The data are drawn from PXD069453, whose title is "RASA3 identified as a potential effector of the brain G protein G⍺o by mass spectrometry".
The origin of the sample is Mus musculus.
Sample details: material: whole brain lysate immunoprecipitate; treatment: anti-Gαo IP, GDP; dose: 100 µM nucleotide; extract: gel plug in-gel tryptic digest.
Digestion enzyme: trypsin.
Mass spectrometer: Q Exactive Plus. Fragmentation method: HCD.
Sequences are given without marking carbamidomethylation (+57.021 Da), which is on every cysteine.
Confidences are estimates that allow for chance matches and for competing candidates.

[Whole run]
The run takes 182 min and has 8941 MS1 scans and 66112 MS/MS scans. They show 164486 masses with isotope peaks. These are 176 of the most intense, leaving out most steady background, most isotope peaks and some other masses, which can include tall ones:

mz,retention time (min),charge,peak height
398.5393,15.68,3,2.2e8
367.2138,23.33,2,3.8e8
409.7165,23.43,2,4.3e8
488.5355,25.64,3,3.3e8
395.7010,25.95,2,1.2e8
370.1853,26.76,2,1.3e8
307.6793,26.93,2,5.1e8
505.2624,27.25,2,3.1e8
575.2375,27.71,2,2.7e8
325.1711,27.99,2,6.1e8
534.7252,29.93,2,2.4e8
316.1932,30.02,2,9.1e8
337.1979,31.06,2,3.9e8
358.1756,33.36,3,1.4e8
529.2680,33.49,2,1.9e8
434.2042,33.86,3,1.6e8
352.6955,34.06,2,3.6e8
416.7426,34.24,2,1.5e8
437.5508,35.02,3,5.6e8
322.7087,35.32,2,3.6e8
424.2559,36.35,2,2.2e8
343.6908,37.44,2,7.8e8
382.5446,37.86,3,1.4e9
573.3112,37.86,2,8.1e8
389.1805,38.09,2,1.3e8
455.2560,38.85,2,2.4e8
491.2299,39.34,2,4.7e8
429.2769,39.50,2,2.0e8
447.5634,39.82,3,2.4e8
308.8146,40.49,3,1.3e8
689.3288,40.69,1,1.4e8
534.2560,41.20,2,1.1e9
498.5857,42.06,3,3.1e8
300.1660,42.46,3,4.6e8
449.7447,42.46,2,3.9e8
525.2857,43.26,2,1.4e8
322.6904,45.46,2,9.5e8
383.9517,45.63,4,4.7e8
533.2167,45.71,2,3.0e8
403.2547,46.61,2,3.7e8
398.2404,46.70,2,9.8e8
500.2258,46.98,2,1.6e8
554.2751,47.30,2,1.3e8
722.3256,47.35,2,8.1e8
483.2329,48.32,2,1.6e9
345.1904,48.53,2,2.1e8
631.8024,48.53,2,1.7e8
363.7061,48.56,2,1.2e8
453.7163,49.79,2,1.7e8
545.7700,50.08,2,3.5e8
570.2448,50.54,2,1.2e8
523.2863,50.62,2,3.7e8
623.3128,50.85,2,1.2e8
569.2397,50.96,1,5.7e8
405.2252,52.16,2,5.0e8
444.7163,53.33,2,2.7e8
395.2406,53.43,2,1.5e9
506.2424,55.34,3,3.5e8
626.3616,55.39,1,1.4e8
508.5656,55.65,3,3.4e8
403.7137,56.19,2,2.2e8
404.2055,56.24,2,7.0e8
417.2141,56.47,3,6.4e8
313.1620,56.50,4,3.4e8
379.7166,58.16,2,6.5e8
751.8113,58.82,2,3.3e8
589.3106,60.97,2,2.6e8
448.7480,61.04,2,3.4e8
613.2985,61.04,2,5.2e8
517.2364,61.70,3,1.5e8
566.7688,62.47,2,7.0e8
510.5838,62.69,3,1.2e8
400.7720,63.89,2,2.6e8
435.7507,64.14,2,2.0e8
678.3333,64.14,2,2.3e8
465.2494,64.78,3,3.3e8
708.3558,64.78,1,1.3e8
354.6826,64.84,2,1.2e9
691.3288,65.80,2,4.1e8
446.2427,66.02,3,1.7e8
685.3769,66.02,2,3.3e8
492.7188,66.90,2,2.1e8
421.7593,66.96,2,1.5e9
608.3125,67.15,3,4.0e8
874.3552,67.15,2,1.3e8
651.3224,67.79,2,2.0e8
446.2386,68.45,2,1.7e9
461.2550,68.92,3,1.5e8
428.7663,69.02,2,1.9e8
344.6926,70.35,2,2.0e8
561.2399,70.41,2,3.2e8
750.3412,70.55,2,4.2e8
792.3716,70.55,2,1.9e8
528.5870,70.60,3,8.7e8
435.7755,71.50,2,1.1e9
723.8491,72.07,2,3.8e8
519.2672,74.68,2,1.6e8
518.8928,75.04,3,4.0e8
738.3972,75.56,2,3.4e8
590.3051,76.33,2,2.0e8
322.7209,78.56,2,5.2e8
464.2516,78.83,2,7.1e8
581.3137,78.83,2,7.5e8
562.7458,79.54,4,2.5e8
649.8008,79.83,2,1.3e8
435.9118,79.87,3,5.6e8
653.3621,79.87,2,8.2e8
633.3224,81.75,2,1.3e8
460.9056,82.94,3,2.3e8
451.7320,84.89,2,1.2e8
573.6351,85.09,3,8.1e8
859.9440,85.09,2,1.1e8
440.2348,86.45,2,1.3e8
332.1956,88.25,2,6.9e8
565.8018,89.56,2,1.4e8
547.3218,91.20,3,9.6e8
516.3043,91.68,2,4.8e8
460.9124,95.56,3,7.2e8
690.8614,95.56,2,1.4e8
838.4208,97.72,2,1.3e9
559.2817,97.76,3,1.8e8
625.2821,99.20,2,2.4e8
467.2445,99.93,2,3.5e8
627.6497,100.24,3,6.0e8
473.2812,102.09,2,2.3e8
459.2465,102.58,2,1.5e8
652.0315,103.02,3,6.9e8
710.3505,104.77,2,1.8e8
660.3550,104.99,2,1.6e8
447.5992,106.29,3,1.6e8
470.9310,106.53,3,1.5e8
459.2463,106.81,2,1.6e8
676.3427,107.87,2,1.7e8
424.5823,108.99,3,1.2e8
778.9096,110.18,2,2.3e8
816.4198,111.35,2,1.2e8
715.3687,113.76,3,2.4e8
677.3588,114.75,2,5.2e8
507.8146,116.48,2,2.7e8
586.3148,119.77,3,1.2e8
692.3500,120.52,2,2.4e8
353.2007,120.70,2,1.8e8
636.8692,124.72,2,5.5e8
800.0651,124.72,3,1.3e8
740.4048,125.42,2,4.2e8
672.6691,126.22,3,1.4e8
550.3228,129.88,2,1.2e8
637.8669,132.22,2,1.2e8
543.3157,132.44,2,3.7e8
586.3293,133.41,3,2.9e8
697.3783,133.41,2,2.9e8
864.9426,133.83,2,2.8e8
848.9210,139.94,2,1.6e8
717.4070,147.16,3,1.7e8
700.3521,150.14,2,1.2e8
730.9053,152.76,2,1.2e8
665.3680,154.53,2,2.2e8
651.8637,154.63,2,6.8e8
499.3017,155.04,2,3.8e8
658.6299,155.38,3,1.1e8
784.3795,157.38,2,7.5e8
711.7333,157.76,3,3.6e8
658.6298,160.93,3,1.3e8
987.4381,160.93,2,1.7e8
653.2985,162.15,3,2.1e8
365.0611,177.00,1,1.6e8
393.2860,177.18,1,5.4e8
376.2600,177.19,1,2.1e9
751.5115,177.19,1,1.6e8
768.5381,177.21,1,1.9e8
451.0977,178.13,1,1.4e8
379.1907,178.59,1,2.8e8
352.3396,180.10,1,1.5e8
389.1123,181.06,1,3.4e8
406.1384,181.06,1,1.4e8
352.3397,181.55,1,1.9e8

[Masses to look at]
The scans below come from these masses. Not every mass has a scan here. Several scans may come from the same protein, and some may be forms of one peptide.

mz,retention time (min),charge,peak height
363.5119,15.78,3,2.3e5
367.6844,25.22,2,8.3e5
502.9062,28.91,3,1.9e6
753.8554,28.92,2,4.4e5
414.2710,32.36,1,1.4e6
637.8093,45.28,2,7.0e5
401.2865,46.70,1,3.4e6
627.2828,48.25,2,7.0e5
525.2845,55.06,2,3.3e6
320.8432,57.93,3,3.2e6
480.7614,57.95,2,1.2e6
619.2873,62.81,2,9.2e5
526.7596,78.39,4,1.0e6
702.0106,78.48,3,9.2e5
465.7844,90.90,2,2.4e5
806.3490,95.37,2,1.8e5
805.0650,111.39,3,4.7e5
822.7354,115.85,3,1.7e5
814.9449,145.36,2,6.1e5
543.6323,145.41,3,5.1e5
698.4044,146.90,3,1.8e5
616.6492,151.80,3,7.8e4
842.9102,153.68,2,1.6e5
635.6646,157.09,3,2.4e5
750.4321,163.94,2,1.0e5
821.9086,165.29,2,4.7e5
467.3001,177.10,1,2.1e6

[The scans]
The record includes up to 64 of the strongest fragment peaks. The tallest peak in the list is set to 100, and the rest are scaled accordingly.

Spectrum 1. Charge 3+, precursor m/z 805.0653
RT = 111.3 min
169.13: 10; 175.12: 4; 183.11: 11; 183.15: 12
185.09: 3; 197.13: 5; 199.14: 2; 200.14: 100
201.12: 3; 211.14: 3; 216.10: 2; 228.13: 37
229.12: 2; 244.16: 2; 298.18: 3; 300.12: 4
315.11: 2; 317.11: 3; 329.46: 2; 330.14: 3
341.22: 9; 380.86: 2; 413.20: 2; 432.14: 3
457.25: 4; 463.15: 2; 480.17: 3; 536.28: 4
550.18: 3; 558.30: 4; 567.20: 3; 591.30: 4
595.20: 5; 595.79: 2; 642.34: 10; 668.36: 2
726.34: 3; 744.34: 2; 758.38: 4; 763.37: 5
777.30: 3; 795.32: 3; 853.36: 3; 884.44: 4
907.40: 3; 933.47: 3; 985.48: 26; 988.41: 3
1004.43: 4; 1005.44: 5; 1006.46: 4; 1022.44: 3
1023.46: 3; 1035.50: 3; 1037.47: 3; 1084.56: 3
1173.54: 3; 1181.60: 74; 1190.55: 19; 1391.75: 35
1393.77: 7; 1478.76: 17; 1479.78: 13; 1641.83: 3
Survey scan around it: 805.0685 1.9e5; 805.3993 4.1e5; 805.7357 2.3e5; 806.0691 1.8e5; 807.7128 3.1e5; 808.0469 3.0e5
Candidate: NILDSDNYSPIPVTSEETYKK - 0.99
Source protein: Exocyst complex component 6B (Exoc6b, A6H5Z3)
Marked peaks: 169.13: int. PV-CO, 183.11: int. VT-H2O, 183.15: int. PI-CO, 185.09: int. SP, 197.13: int. PV, 200.14: a2, 201.12: int. VT, 211.14: int. PI, 228.13: b2, 229.12: int. LD, 298.18: int. SPI, 317.11: int. SDN, 341.22: b3, 480.17: int. SDNY, 591.30: y10²⁺, 668.36: y5, 884.44: y7, 985.48: y8, 1004.43: b9-H2O, 1005.44: b9-H2O M+1, 1022.44: b9, 1084.56: y9, 1181.60: y10, 1391.75: y12, 1478.76: y13, 1641.83: y14

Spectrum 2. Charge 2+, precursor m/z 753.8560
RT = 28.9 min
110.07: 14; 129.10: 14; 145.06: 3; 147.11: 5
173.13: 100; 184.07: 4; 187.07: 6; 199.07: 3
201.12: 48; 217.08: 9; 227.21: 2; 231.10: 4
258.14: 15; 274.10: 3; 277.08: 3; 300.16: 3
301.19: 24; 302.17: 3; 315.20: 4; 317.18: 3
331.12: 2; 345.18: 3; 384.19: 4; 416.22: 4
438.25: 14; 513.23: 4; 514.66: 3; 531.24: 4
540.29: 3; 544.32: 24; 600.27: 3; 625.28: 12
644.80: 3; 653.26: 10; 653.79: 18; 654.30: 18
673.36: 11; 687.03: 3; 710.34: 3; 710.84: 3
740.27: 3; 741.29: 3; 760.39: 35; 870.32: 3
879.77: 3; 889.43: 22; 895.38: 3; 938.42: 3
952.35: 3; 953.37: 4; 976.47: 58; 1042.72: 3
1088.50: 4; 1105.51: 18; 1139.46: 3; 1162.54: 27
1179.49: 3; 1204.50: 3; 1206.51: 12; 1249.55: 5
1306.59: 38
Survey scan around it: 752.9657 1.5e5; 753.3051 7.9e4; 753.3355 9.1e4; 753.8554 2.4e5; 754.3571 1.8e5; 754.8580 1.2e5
Candidate: SLGSGESESESRPGK - 0.99
Source protein: Regulator of G-protein signaling 14 (Rgs14, P97492)
Marked peaks: 129.10: y1-H2O, 145.06: int. GS, 147.11: y1, 173.13: a2, 187.07: int. GE, 199.07: int. ES-H2O, 201.12: b2, 217.08: int. ES, 258.14: b3, 274.10: int. SGE, 301.19: y3, 317.18: a4, 331.12: int. GSGE, 345.18: b4, 384.19: b5-H2O, 513.23: b6-H2O, 531.24: b6, 544.32: y5, 600.27: b7-H2O, 625.28: y12²⁺, 644.80: y13-H2O²⁺, 653.79: y13²⁺, 673.36: y6, 710.34: y14²⁺, 710.84: y14²⁺ M+1, 760.39: y7, 889.43: y8, 976.47: y9, 1105.51: y10, 1162.54: y11, 1206.51: b12, 1249.55: y12, 1306.59: y13

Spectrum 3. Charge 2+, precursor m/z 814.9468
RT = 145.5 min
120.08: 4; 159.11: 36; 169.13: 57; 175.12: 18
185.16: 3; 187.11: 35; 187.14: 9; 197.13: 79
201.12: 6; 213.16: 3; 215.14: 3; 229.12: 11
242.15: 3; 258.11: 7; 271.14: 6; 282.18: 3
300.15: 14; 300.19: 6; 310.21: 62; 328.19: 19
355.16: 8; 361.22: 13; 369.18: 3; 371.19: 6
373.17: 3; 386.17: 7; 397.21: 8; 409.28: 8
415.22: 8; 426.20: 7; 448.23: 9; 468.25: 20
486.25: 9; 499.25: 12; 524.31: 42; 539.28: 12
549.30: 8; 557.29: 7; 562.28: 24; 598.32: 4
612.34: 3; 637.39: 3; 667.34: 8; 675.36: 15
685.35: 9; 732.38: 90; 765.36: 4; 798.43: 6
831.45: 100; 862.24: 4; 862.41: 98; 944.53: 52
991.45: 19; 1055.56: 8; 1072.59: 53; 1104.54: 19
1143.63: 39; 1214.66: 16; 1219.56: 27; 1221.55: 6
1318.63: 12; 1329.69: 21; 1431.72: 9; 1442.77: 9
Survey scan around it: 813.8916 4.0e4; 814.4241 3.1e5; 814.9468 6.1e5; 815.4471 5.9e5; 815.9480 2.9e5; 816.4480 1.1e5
Candidate: SVLDAAQIVGLNCLR - 0.99
Source protein: Heat shock protein 105 kDa (Hsph1, Q61699)
Marked peaks: 159.11: a2, 175.12: y1, 185.16: int. VL-CO, 187.11: b2, 201.12: int. LD-CO, 213.16: int. VL, 229.12: int. LD, 242.15: int. QI, 258.11: int. DAA, 271.14: int. AAQ, 282.18: b3-H2O, 300.15: int. LDA, 300.19: b3, 328.19: int. VLD, 371.19: int. LDAA, 386.17: int. DAAQ, 397.21: b4-H2O, 415.22: b4, 448.23: y3, 468.25: b5-H2O, 486.25: b5, 539.28: b6-H2O, 557.29: b6, 562.28: y4, 667.34: b7-H2O, 675.36: y5, 685.35: b7, 732.38: y6, 798.43: b8, 831.45: y7, 944.53: y8, 1055.56: y9-NH3, 1072.59: y9, 1143.63: y10, 1214.66: y11, 1329.69: y12, 1442.77: y13

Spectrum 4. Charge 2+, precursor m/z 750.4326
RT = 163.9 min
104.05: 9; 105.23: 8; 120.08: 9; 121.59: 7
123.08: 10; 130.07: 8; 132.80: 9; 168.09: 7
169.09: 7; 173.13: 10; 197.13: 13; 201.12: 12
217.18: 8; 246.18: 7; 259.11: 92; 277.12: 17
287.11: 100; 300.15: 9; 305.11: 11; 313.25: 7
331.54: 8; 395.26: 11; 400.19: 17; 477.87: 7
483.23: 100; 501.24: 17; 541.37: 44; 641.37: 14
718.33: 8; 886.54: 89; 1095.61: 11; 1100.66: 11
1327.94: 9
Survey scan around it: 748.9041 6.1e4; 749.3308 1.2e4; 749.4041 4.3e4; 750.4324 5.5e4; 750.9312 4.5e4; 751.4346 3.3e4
Candidate: [+26.0157]-EMLTLPTFPVVVK - 0.90
Source protein: Synapsin-2 (Syn2, Q64332)
Marked peaks: 104.05: imm(M), 120.08: imm(F), 197.13: int. PV, 246.18: y2, 259.11: a2, 287.11: b2, 395.26: int. PVVV, 400.19: b3, 483.23: b4-H2O, 501.24: b4, 541.37: y5, 641.37: int. PTFPVV, 886.54: y8, 1100.66: y10

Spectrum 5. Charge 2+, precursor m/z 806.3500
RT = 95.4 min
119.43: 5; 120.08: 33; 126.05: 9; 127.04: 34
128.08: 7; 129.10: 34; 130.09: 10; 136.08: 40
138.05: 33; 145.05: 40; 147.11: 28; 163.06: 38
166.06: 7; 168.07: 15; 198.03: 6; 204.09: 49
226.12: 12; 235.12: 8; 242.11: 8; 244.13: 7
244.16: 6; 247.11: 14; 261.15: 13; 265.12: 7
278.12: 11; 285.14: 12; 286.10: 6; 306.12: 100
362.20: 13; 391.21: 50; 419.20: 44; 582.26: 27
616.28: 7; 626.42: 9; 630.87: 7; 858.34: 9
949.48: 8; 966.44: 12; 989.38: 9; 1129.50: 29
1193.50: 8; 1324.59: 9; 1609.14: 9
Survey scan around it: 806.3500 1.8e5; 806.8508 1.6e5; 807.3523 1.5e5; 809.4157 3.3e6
Candidate: [-17.0265]-QGHIYM[+15.9949]EMNFTNK - 0.90 / [-17.0265]-QGHIYMEM[+15.9949]NFTNK - 0.10
These differ only in where the modification sits.
Source protein: AP-2 complex subunit beta (Ap2b1, Q9DBG3)
Marked peaks, taking the likeliest candidate: 120.08: imm(F), 129.10: y1-H2O, 130.09: y1-NH3, 136.08: imm(Y), 147.11: y1, 244.13: y2-NH3, 261.15: y2, 278.12: a3, 306.12: b3, 362.20: y3, 391.21: a4, 419.20: b4, 582.26: b5, 858.34: b7, 966.44: y8-CH4SO, 989.38: b8, 1129.50: y9-CH4SO, 1193.50: y9

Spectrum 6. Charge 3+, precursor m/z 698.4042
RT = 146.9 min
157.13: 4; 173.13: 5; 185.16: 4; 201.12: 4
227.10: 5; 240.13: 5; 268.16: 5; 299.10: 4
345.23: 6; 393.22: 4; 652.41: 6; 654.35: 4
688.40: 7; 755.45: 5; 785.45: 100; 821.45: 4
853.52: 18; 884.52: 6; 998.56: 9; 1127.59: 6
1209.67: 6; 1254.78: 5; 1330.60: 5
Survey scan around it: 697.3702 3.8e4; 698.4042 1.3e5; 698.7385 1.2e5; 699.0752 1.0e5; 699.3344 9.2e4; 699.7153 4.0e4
Candidate: SLKPGALSVIENVPTIEGLR - 0.90
Source protein: STAM-binding protein (Stambp, Q9CQ26)
Marked peaks: 173.13: a2, 201.12: b2, 345.23: y3, 393.22: y7²⁺, 688.40: y6, 785.45: y7, 853.52: b9, 884.52: y8, 998.56: y9, 1127.59: y10, 1209.67: b12

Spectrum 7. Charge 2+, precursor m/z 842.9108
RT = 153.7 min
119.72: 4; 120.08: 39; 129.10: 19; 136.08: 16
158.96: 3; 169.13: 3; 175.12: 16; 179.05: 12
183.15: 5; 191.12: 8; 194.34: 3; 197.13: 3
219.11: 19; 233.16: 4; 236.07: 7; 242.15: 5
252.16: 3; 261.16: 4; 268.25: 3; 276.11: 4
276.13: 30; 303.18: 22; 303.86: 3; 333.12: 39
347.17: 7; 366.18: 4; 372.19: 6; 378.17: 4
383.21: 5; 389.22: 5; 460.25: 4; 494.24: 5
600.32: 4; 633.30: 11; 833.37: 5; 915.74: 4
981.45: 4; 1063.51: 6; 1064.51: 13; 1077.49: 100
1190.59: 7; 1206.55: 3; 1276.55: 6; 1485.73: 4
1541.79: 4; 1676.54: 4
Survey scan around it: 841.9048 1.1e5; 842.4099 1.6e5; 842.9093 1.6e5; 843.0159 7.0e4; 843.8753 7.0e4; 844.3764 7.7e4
Candidate: FAFQLPFAEGASDGAR selected as M+1 - 0.99
Source protein: Protein phosphatase 1 regulatory subunit 3F (Ppp1r3f, Q9JIG4)
Marked peaks: 120.08: imm(F), 175.12: y1, 191.12: a2, 219.11: b2, 242.15: int. QL, 276.13: int. FQ, 303.18: y3, 347.17: int. AFQ, 366.18: b3, 389.22: int. FQL, 460.25: int. AFQL, 494.24: b4, 633.30: y7, 833.37: y9, 1077.49: y11, 1190.59: y12

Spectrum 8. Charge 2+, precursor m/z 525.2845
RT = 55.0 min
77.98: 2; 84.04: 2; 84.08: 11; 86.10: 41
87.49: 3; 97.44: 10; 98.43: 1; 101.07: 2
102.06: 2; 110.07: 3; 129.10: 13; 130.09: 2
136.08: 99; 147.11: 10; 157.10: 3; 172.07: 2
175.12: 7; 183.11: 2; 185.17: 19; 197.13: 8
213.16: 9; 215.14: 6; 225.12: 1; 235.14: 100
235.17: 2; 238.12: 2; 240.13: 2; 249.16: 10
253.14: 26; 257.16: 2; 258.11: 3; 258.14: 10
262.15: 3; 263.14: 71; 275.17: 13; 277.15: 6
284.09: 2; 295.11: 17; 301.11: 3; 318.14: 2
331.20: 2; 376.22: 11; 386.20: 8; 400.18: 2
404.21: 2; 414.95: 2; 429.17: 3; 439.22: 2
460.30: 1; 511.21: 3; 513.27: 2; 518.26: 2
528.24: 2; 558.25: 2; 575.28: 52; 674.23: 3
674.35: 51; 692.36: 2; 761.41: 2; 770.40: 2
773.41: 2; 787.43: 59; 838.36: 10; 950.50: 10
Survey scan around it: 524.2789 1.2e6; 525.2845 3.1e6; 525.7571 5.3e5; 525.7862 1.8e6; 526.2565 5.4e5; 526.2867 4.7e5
Candidate: VYLVGNEQK - 0.99
Source protein: Regulator of G-protein signaling 14 (Rgs14, P97492)
Marked peaks: 84.04: imm(E-H2O), 84.08: imm(K-NH3), 86.10: imm(L/I), 101.07: imm(Q), 102.06: imm(E), 129.10: y1-H2O, 130.09: y1-NH3, 136.08: imm(Y), 147.11: y1, 157.10: int. VG, 172.07: int. GN, 185.17: int. LV-CO, 213.16: int. LV, 235.14: a2, 249.16: int. YL-CO, 257.16: y2-H2O, 258.11: int. EQ, 258.14: y2-NH3, 263.14: b2, 275.17: y2, 277.15: int. YL, 301.11: int. GNE, 376.22: b3, 386.20: y3-H2O, 400.18: int. VGNE, 404.21: y3, 429.17: int. GNEQ, 518.26: y4, 558.25: y5-NH3, 575.28: y5, 674.35: y6, 770.40: y7-NH3, 787.43: y7, 950.50: y8

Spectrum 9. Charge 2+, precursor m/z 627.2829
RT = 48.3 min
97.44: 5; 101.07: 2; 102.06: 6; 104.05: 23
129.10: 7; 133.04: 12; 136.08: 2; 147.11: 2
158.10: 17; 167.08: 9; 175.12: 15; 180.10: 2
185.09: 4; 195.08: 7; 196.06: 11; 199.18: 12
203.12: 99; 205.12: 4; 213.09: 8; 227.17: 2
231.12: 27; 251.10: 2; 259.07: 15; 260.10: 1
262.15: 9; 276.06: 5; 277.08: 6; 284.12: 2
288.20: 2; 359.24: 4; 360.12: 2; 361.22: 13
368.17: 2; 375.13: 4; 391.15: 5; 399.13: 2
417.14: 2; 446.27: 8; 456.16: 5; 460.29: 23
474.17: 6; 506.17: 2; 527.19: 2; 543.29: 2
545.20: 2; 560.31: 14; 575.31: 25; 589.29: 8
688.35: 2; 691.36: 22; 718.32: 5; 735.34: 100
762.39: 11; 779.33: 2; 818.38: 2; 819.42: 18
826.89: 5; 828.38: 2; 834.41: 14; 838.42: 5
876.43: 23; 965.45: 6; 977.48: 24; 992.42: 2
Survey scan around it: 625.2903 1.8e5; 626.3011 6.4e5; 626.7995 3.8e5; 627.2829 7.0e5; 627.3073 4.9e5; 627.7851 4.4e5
Candidate: EM[+15.9949]TGGAMNSALR - 0.99
Source protein: Regulator of G-protein signaling 14 (Rgs14, P97492)
Marked peaks: 102.06: a1, 104.05: imm(M), 175.12: y1, 213.09: b2-CH4SO, 259.07: b2-H2O, 260.10: int. GAM, 277.08: b2, 288.20: y2, 359.24: y3, 360.12: b3-H2O, 417.14: b4-H2O, 446.27: y4, 474.17: b5-H2O, 543.29: y5-NH3, 545.20: b6-H2O, 560.31: y5, 691.36: y6, 762.39: y7, 819.42: y8, 876.43: y9, 977.48: y10

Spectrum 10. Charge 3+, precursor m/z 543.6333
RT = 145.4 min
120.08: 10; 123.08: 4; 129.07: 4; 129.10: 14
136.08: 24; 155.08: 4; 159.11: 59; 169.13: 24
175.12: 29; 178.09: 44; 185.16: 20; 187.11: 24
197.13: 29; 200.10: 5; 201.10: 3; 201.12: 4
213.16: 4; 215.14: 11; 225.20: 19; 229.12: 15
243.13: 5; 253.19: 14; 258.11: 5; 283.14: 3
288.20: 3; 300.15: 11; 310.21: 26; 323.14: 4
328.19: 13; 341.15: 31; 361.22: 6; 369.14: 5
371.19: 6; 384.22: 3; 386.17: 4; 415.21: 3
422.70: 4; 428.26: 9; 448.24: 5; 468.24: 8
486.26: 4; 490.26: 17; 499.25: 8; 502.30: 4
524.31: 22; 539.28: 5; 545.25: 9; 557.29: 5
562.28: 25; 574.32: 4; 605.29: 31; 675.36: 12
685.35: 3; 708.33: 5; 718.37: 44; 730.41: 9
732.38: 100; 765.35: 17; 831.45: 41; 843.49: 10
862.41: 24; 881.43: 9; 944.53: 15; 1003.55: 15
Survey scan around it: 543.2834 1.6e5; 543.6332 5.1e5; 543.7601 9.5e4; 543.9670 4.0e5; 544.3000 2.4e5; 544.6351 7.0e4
Same neutral mass as scan 3, in a different charge state and at about the same time. Shared peaks include scan 3's b7, y1, y3, y4, y5, y6, y7 and y8.
Candidate: SVLDAAQIVGLNCLR - 0.99
Source protein: Heat shock protein 105 kDa (Hsph1, Q61699)
Marked peaks: 159.11: a2, 175.12: y1, 187.11: b2, 258.11: int. DAA, 288.20: y2, 300.15: int. LDA, 328.19: int. VLD, 371.19: int. LDAA, 384.22: int. AAQI, 386.17: int. DAAQ, 415.21: b4, 448.24: y3, 468.24: b5-H2O, 486.26: b5, 539.28: b6-H2O, 545.25: y4-NH3, 557.29: b6, 562.28: y4, 675.36: y5, 685.35: b7, 732.38: y6, 831.45: y7, 944.53: y8

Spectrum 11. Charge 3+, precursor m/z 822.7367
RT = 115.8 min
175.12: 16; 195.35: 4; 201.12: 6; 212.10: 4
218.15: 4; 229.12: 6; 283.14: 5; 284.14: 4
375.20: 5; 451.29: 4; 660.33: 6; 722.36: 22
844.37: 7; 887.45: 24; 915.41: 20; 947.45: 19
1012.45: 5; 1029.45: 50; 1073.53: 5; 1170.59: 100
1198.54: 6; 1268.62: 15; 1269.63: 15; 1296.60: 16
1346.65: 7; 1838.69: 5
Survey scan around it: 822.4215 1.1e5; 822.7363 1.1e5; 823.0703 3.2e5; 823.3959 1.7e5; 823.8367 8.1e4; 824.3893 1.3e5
Candidate: RGNAGDCLANPAVPWGQGVEIER - 0.90
Source protein: Glutamate receptor 2 (Gria2, P23819)
Marked peaks: 175.12: y1, 201.12: int. VE-CO, 212.10: int. NP, 229.12: int. VE, 283.14: int. ANP, 284.14: int. PW, 844.37: b8, 887.45: y8, 915.41: b9, 1029.45: b10, 1073.53: y9, 1170.59: y10, 1268.62: a13, 1269.63: a13 M+1, 1296.60: b13

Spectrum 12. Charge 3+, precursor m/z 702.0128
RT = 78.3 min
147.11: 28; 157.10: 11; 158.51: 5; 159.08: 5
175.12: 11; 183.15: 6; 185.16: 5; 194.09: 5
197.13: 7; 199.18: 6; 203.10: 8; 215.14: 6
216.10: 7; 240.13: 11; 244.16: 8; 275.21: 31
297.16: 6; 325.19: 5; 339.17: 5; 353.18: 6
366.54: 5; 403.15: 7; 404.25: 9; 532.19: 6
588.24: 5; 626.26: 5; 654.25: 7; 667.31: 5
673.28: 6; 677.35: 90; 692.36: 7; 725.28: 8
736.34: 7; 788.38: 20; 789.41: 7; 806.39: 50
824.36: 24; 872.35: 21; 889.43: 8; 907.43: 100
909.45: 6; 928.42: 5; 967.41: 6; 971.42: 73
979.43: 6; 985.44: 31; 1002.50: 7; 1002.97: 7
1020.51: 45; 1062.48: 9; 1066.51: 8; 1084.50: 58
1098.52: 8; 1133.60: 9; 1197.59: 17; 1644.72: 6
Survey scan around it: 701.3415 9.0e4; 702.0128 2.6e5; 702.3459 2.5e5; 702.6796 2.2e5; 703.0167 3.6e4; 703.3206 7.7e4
Candidate: VGGTDGHEAFLLTEGSEEKK - 0.99
Source protein: Mitofusin-2 (Mfn2, Q80U63)
Marked peaks: 147.11: y1, 157.10: b2, 159.08: int. GT, 197.13: int. LT-H2O, 215.14: int. LT, 216.10: int. GGT, 275.21: y2, 297.16: b4-H2O, 403.15: int. EGSE, 404.25: y3, 677.35: y6, 788.38: y7-H2O, 806.39: y7, 824.36: b9, 889.43: y8-H2O, 907.43: y8, 971.42: b10, 1002.50: y9-H2O, 1002.97: y19²⁺, 1020.51: y9, 1084.50: b11, 1133.60: y10, 1197.59: b12

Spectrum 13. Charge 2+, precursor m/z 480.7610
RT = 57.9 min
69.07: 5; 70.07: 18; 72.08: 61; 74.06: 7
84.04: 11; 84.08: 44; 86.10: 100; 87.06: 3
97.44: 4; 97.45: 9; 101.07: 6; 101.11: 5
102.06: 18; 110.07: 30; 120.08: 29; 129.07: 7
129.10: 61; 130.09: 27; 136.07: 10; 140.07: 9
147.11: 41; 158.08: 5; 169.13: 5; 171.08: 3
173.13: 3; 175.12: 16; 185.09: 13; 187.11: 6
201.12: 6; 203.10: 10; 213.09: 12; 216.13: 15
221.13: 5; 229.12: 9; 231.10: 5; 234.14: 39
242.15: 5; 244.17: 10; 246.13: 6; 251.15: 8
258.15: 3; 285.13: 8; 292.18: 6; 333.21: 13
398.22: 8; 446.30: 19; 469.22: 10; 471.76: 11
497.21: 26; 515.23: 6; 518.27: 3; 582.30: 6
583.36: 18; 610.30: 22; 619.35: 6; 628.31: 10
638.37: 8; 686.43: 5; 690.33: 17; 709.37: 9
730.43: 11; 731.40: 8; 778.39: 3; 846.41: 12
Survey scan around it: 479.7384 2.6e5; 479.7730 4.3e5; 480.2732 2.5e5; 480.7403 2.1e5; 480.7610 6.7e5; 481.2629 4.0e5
Candidate: ETFHLVSK - 0.99
Source protein: AP-3 complex subunit sigma-1 (Ap3s1, Q9DCR2)
Marked peaks: 72.08: imm(V), 74.06: imm(T), 84.04: imm(E-H2O), 84.08: imm(K-NH3), 86.10: imm(L/I), 101.11: imm(K), 102.06: a1, 110.07: imm(H), 120.08: imm(F), 129.10: y1-H2O, 130.09: y1-NH3, 147.11: y1, 187.11: int. VS, 203.10: a2, 213.09: b2-H2O, 216.13: y2-H2O, 231.10: b2, 234.14: y2, 251.15: int. HL, 285.13: int. FH, 292.18: y5²⁺, 333.21: y3, 398.22: int. FHL, 446.30: y4, 471.76: p-H2O²⁺, 497.21: b4-H2O, 515.23: b4, 583.36: y5, 610.30: b5-H2O, 628.31: b5, 709.37: b6-H2O, 730.43: y6

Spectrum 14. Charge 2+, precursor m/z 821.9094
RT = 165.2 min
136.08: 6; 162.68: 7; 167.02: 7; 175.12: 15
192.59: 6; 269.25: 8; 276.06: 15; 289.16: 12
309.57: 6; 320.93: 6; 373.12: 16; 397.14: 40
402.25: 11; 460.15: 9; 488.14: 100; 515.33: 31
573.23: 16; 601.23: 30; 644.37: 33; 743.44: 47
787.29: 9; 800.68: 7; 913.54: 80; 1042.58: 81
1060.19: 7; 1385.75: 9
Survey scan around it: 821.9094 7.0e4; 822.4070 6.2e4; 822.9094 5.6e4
Candidate: [-17.0265]-QTCDIEGLVELLNR - 0.99
Source protein: Regulator of G-protein signaling 14 (Rgs14, P97492)
Marked peaks: 175.12: y1, 276.06: int. CD, 289.16: y2, 373.12: b3, 402.25: y3, 488.14: b4, 515.33: y4, 573.23: a5, 601.23: b5, 644.37: y5, 743.44: y6, 787.29: b7, 913.54: y8, 1042.58: y9

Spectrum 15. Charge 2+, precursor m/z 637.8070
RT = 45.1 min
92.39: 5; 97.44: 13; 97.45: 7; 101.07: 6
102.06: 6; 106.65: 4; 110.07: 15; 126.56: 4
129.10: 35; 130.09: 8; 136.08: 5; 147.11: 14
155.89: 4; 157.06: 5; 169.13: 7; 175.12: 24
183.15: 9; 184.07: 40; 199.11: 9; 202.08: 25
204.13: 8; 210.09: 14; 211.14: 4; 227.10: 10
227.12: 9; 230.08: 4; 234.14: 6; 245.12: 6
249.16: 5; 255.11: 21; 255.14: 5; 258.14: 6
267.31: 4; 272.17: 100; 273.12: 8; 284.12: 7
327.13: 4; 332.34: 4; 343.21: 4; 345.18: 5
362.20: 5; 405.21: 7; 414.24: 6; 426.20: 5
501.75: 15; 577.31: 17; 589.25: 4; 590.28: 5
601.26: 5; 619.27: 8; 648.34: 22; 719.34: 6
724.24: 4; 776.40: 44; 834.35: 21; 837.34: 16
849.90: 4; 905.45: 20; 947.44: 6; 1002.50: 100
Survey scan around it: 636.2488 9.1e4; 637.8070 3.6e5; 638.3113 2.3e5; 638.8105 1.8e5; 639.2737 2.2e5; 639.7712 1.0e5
Candidate: GGSAPEGAAYAAPR - 0.99
Source protein: Catenin delta-2 (Ctnnd2, O35927)
Marked peaks: 102.06: imm(E), 136.08: imm(Y), 175.12: y1, 184.07: b3-H2O, 202.08: b3, 245.12: a4, 255.11: b4-H2O, 255.14: y2-NH3, 272.17: y2, 273.12: b4, 284.12: int. PEG, 343.21: y3, 414.24: y4, 426.20: int. PEGAA, 501.75: y10²⁺, 577.31: y5, 648.34: y6, 776.40: y8, 905.45: y9, 1002.50: y10

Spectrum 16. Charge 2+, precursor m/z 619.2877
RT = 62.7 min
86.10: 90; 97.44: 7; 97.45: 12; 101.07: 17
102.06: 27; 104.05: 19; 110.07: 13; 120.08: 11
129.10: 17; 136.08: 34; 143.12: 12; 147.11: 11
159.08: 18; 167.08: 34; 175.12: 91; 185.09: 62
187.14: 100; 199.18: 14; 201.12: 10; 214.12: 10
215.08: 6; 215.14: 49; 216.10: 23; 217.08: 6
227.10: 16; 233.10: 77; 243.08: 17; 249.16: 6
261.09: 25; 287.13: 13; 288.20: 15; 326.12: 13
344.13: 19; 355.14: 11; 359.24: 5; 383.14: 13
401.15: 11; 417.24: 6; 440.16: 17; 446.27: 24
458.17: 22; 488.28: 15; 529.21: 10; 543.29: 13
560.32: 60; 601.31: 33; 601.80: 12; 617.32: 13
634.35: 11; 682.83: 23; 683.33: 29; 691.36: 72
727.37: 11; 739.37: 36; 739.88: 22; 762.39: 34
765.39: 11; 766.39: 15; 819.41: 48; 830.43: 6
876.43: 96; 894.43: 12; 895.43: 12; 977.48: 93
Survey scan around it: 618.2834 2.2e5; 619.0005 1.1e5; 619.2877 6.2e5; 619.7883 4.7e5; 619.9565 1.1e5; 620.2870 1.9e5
Against scan 9, this peptide measures about 15.99 Da lighter. The peaks in common include that scan's y3, y4, y5, y6, y7, y8, y9 and y10. Moved by the same mass: scan 9's b2 to 261.09.
Candidate: EMTGGAMNSALR - 0.99
Source protein: Regulator of G-protein signaling 14 (Rgs14, P97492)
Marked peaks: 86.10: imm(L/I), 102.06: a1, 104.05: imm(M), 159.08: int. TG, 175.12: y1, 216.10: int. TGG, 233.10: a2, 243.08: b2-H2O, 261.09: b2, 287.13: int. TGGA, 288.20: y2, 344.13: b3-H2O, 359.24: y3, 401.15: b4-H2O, 446.27: y4, 458.17: b5-H2O, 529.21: b6-H2O, 543.29: y5-NH3, 560.32: y5, 691.36: y6, 762.39: y7, 819.41: y8, 876.43: y9, 977.48: y10

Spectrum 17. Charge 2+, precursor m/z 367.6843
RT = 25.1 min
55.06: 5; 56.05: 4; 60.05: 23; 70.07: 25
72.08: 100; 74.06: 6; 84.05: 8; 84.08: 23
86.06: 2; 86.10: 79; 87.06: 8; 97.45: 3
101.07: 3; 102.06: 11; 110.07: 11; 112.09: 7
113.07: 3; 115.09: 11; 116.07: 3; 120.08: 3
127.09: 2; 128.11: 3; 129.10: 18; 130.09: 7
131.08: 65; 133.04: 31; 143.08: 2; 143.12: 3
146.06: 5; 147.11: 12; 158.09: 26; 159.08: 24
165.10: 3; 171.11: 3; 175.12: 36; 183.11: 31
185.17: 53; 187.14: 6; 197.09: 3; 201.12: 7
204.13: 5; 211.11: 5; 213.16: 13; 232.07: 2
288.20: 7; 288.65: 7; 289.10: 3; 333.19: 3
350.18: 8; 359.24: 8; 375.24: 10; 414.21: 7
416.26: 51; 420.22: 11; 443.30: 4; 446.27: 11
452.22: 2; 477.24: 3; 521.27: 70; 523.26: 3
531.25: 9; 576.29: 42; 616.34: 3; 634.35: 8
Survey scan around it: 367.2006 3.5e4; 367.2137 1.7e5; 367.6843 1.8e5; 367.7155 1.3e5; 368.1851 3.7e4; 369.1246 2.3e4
Candidate: SACGALR - 0.99
Source protein: Catenin delta-2 (Ctnnd2, O35927)
Marked peaks: 60.05: a1, 86.10: imm(L/I), 112.09: imm(R-NH3), 131.08: a2, 133.04: imm(C(cam)), 158.09: y1-NH3, 159.08: b2, 175.12: y1, 288.20: y2, 288.65: y5²⁺, 289.10: int. ACG, 359.24: y3, 416.26: y4, 576.29: y5

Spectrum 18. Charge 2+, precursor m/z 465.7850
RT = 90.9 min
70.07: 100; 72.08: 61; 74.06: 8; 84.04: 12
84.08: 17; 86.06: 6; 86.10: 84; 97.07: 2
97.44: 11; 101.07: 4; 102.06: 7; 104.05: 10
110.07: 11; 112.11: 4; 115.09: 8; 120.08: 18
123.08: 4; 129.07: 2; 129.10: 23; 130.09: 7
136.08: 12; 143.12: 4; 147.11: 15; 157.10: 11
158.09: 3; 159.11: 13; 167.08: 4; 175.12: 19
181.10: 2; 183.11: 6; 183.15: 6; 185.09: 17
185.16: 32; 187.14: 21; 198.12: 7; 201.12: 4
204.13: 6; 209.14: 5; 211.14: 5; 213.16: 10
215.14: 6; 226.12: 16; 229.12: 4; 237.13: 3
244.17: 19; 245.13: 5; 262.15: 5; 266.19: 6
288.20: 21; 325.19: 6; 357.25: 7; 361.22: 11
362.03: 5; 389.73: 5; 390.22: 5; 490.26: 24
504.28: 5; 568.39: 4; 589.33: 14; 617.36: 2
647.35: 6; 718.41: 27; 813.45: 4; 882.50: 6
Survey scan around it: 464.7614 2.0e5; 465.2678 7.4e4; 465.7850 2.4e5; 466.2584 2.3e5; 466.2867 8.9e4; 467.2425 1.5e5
Candidate: IVTITDLR - 0.99
Source protein: STAM-binding protein (Stambp, Q9CQ26)
Marked peaks: 72.08: imm(V), 74.06: imm(T), 86.10: imm(L/I), 158.09: y1-NH3, 175.12: y1, 185.16: a2, 213.16: b2, 288.20: y2, 504.28: y4, 617.36: y5, 718.41: y6

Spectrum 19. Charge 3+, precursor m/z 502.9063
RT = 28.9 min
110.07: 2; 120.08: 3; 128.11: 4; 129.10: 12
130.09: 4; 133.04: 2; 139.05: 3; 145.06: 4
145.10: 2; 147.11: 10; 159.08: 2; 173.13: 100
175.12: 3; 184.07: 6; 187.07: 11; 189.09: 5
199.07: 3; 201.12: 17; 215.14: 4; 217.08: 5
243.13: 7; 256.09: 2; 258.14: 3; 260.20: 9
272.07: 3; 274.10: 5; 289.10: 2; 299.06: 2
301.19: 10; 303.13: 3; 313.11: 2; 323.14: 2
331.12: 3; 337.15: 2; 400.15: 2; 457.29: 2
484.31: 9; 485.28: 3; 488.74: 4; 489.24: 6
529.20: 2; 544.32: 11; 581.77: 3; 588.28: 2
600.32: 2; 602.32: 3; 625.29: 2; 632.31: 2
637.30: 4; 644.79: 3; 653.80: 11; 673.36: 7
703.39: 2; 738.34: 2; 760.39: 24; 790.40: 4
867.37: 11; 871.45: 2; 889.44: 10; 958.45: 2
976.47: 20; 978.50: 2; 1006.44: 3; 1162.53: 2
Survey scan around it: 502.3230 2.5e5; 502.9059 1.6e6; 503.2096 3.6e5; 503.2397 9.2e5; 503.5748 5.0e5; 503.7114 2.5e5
Same neutral mass as scan 2, at another charge and at about the same time. Shared peaks include scan 2's y5, y6, y7, y8, y9, y11, y12²⁺ and y13²⁺.
Candidate: SLGSGESESESRPGK - 0.99
Source protein: Regulator of G-protein signaling 14 (Rgs14, P97492)
Marked peaks: 129.10: y1-H2O, 130.09: y1-NH3, 145.06: int. GS, 147.11: y1, 159.08: int. GE-CO, 173.13: a2, 187.07: int. GE, 189.09: int. ES-CO, 199.07: int. ES-H2O, 201.12: b2, 217.08: int. ES, 256.09: int. SGE-H2O, 258.14: b3, 274.10: int. SGE, 301.19: y3, 331.12: int. GSGE, 457.29: y4, 488.74: y9²⁺, 544.32: y5, 581.77: y11²⁺, 625.29: y12²⁺, 644.79: y13-H2O²⁺, 653.80: y13²⁺, 673.36: y6, 760.39: y7, 889.44: y8, 958.45: y9-H2O, 976.47: y9, 1162.53: y11

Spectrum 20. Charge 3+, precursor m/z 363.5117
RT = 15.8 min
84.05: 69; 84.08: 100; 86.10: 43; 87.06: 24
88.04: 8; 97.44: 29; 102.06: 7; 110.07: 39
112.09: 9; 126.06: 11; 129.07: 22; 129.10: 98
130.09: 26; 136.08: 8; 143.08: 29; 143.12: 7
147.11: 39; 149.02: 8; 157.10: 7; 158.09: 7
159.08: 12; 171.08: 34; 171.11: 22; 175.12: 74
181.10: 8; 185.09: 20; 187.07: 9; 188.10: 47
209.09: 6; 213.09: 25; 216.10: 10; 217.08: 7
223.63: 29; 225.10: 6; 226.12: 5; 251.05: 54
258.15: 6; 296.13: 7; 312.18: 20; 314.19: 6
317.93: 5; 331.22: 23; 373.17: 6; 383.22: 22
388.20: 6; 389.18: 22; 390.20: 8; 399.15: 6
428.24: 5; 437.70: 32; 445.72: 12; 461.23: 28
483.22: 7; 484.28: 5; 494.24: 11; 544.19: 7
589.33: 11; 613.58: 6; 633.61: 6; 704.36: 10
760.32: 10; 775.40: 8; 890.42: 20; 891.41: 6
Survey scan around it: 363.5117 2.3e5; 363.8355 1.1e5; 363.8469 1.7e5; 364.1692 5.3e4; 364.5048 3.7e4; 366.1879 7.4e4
Candidate: TPDADKANEK - 0.99
Source protein: Heat shock protein 105 kDa (Hsph1, Q61699)
Marked peaks: 84.05: imm(E-H2O), 84.08: imm(K-NH3), 87.06: imm(N), 88.04: imm(D), 102.06: imm(E), 129.10: y1-H2O, 130.09: y1-NH3, 147.11: y1, 171.11: a2, 181.10: b2-H2O, 258.15: y2-H2O, 296.13: b3-H2O, 373.17: y3-NH3, 388.20: y7²⁺, 390.20: y3, 445.72: y8²⁺, 461.23: y4, 494.24: y9²⁺, 589.33: y5, 704.36: y6, 775.40: y7, 890.42: y8

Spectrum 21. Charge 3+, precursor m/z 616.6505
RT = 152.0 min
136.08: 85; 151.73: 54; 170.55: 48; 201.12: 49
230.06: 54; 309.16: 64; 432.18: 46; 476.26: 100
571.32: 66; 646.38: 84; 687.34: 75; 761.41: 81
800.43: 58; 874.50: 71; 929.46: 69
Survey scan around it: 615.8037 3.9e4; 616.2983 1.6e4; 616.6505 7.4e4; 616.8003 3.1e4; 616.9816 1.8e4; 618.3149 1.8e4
Candidate: no confident match

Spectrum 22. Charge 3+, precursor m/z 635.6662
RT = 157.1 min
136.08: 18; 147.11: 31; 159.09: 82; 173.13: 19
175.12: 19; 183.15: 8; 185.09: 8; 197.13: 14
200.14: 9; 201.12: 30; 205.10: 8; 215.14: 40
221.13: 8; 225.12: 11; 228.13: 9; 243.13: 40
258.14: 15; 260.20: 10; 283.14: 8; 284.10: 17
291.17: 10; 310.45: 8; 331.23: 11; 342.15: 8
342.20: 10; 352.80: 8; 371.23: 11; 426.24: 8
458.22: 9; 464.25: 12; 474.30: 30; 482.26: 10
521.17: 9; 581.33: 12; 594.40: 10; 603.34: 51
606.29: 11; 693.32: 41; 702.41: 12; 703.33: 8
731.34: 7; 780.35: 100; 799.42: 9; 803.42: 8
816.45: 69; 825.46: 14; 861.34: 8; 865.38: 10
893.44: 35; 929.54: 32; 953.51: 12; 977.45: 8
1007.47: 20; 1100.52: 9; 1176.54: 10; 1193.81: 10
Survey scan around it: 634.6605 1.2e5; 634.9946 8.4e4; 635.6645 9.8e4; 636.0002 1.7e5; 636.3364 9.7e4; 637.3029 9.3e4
Candidate: ELVTGVLWNLSSCDALK - 0.99
Source protein: Catenin delta-2 (Ctnnd2, O35927)
Marked peaks: 147.11: y1, 159.09: imm(W), 173.13: int. VT-CO, 200.14: int. NL-CO, 201.12: int. VT, 215.14: a2, 225.12: b2-H2O, 228.13: int. NL, 243.13: b2, 258.14: int. VTG, 260.20: y2, 331.23: y3, 342.20: b3, 371.23: int. LVTG, 482.26: b5-H2O, 581.33: b6-H2O, 606.29: y5, 693.32: y6, 780.35: y7, 893.44: y8, 1007.47: y9, 1176.54: y10-NH3

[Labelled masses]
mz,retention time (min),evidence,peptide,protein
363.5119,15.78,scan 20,TPDADKANEK,Hsph1
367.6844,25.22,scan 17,SACGALR,Ctnnd2
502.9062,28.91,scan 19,SLGSGESESESRPGK,Rgs14
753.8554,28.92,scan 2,SLGSGESESESRPGK,Rgs14
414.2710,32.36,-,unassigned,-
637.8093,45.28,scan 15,GGSAPEGAAYAAPR,Ctnnd2
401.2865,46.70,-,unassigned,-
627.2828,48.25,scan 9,EM[+15.9949]TGGAMNSALR,Rgs14
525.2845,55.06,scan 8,VYLVGNEQK,Rgs14
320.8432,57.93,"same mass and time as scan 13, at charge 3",ETFHLVSK,Ap3s1
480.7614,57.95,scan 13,ETFHLVSK,Ap3s1
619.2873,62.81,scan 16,EMTGGAMNSALR,Rgs14
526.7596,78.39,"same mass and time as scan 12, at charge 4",VGGTDGHEAFLLTEGSEEKK,Mfn2
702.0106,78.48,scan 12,VGGTDGHEAFLLTEGSEEKK,Mfn2
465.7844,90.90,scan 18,IVTITDLR,Stambp
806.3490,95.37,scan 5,[-17.0265]-QGHIYM[+15.9949]EMNFTNK (site uncertain),Ap2b1
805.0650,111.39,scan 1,NILDSDNYSPIPVTSEETYKK,Exoc6b
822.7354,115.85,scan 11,RGNAGDCLANPAVPWGQGVEIER,Gria2
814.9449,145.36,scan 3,SVLDAAQIVGLNCLR,Hsph1
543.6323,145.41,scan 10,SVLDAAQIVGLNCLR,Hsph1
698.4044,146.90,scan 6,SLKPGALSVIENVPTIEGLR,Stambp
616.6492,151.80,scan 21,unassigned,-
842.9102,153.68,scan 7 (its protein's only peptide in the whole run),FAFQLPFAEGASDGAR selected as M+1,Ppp1r3f (rests on one peptide)
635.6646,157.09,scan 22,ELVTGVLWNLSSCDALK,Ctnnd2
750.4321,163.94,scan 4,[+26.0157]-EMLTLPTFPVVVK,Syn2
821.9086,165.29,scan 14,[-17.0265]-QTCDIEGLVELLNR,Rgs14
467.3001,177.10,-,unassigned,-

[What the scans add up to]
- Scans 2, 8, 9, 14, 16 and 19: 4 peptides of Regulator of G-protein signaling 14 (Rgs14, P97492). These scans cover residues 247-258, 289-303, 345-353 and 496-509 of its 547 residues.
- Scans 3, 10 and 20: 2 peptides of Heat shock protein 105 kDa (Hsph1, Q61699). These scans cover residues 155-169 and 568-577 of its 858 residues.
- Scans 6 and 18: 2 peptides of STAM-binding protein (Stambp, Q9CQ26). These scans cover residues 236-255 and 417-424 of its 424 residues.
- Scans 15, 17 and 22: 3 peptides of Catenin delta-2 (Ctnnd2, O35927). These scans cover residues 280-293, 608-614 and 652-668 of its 1247 residues.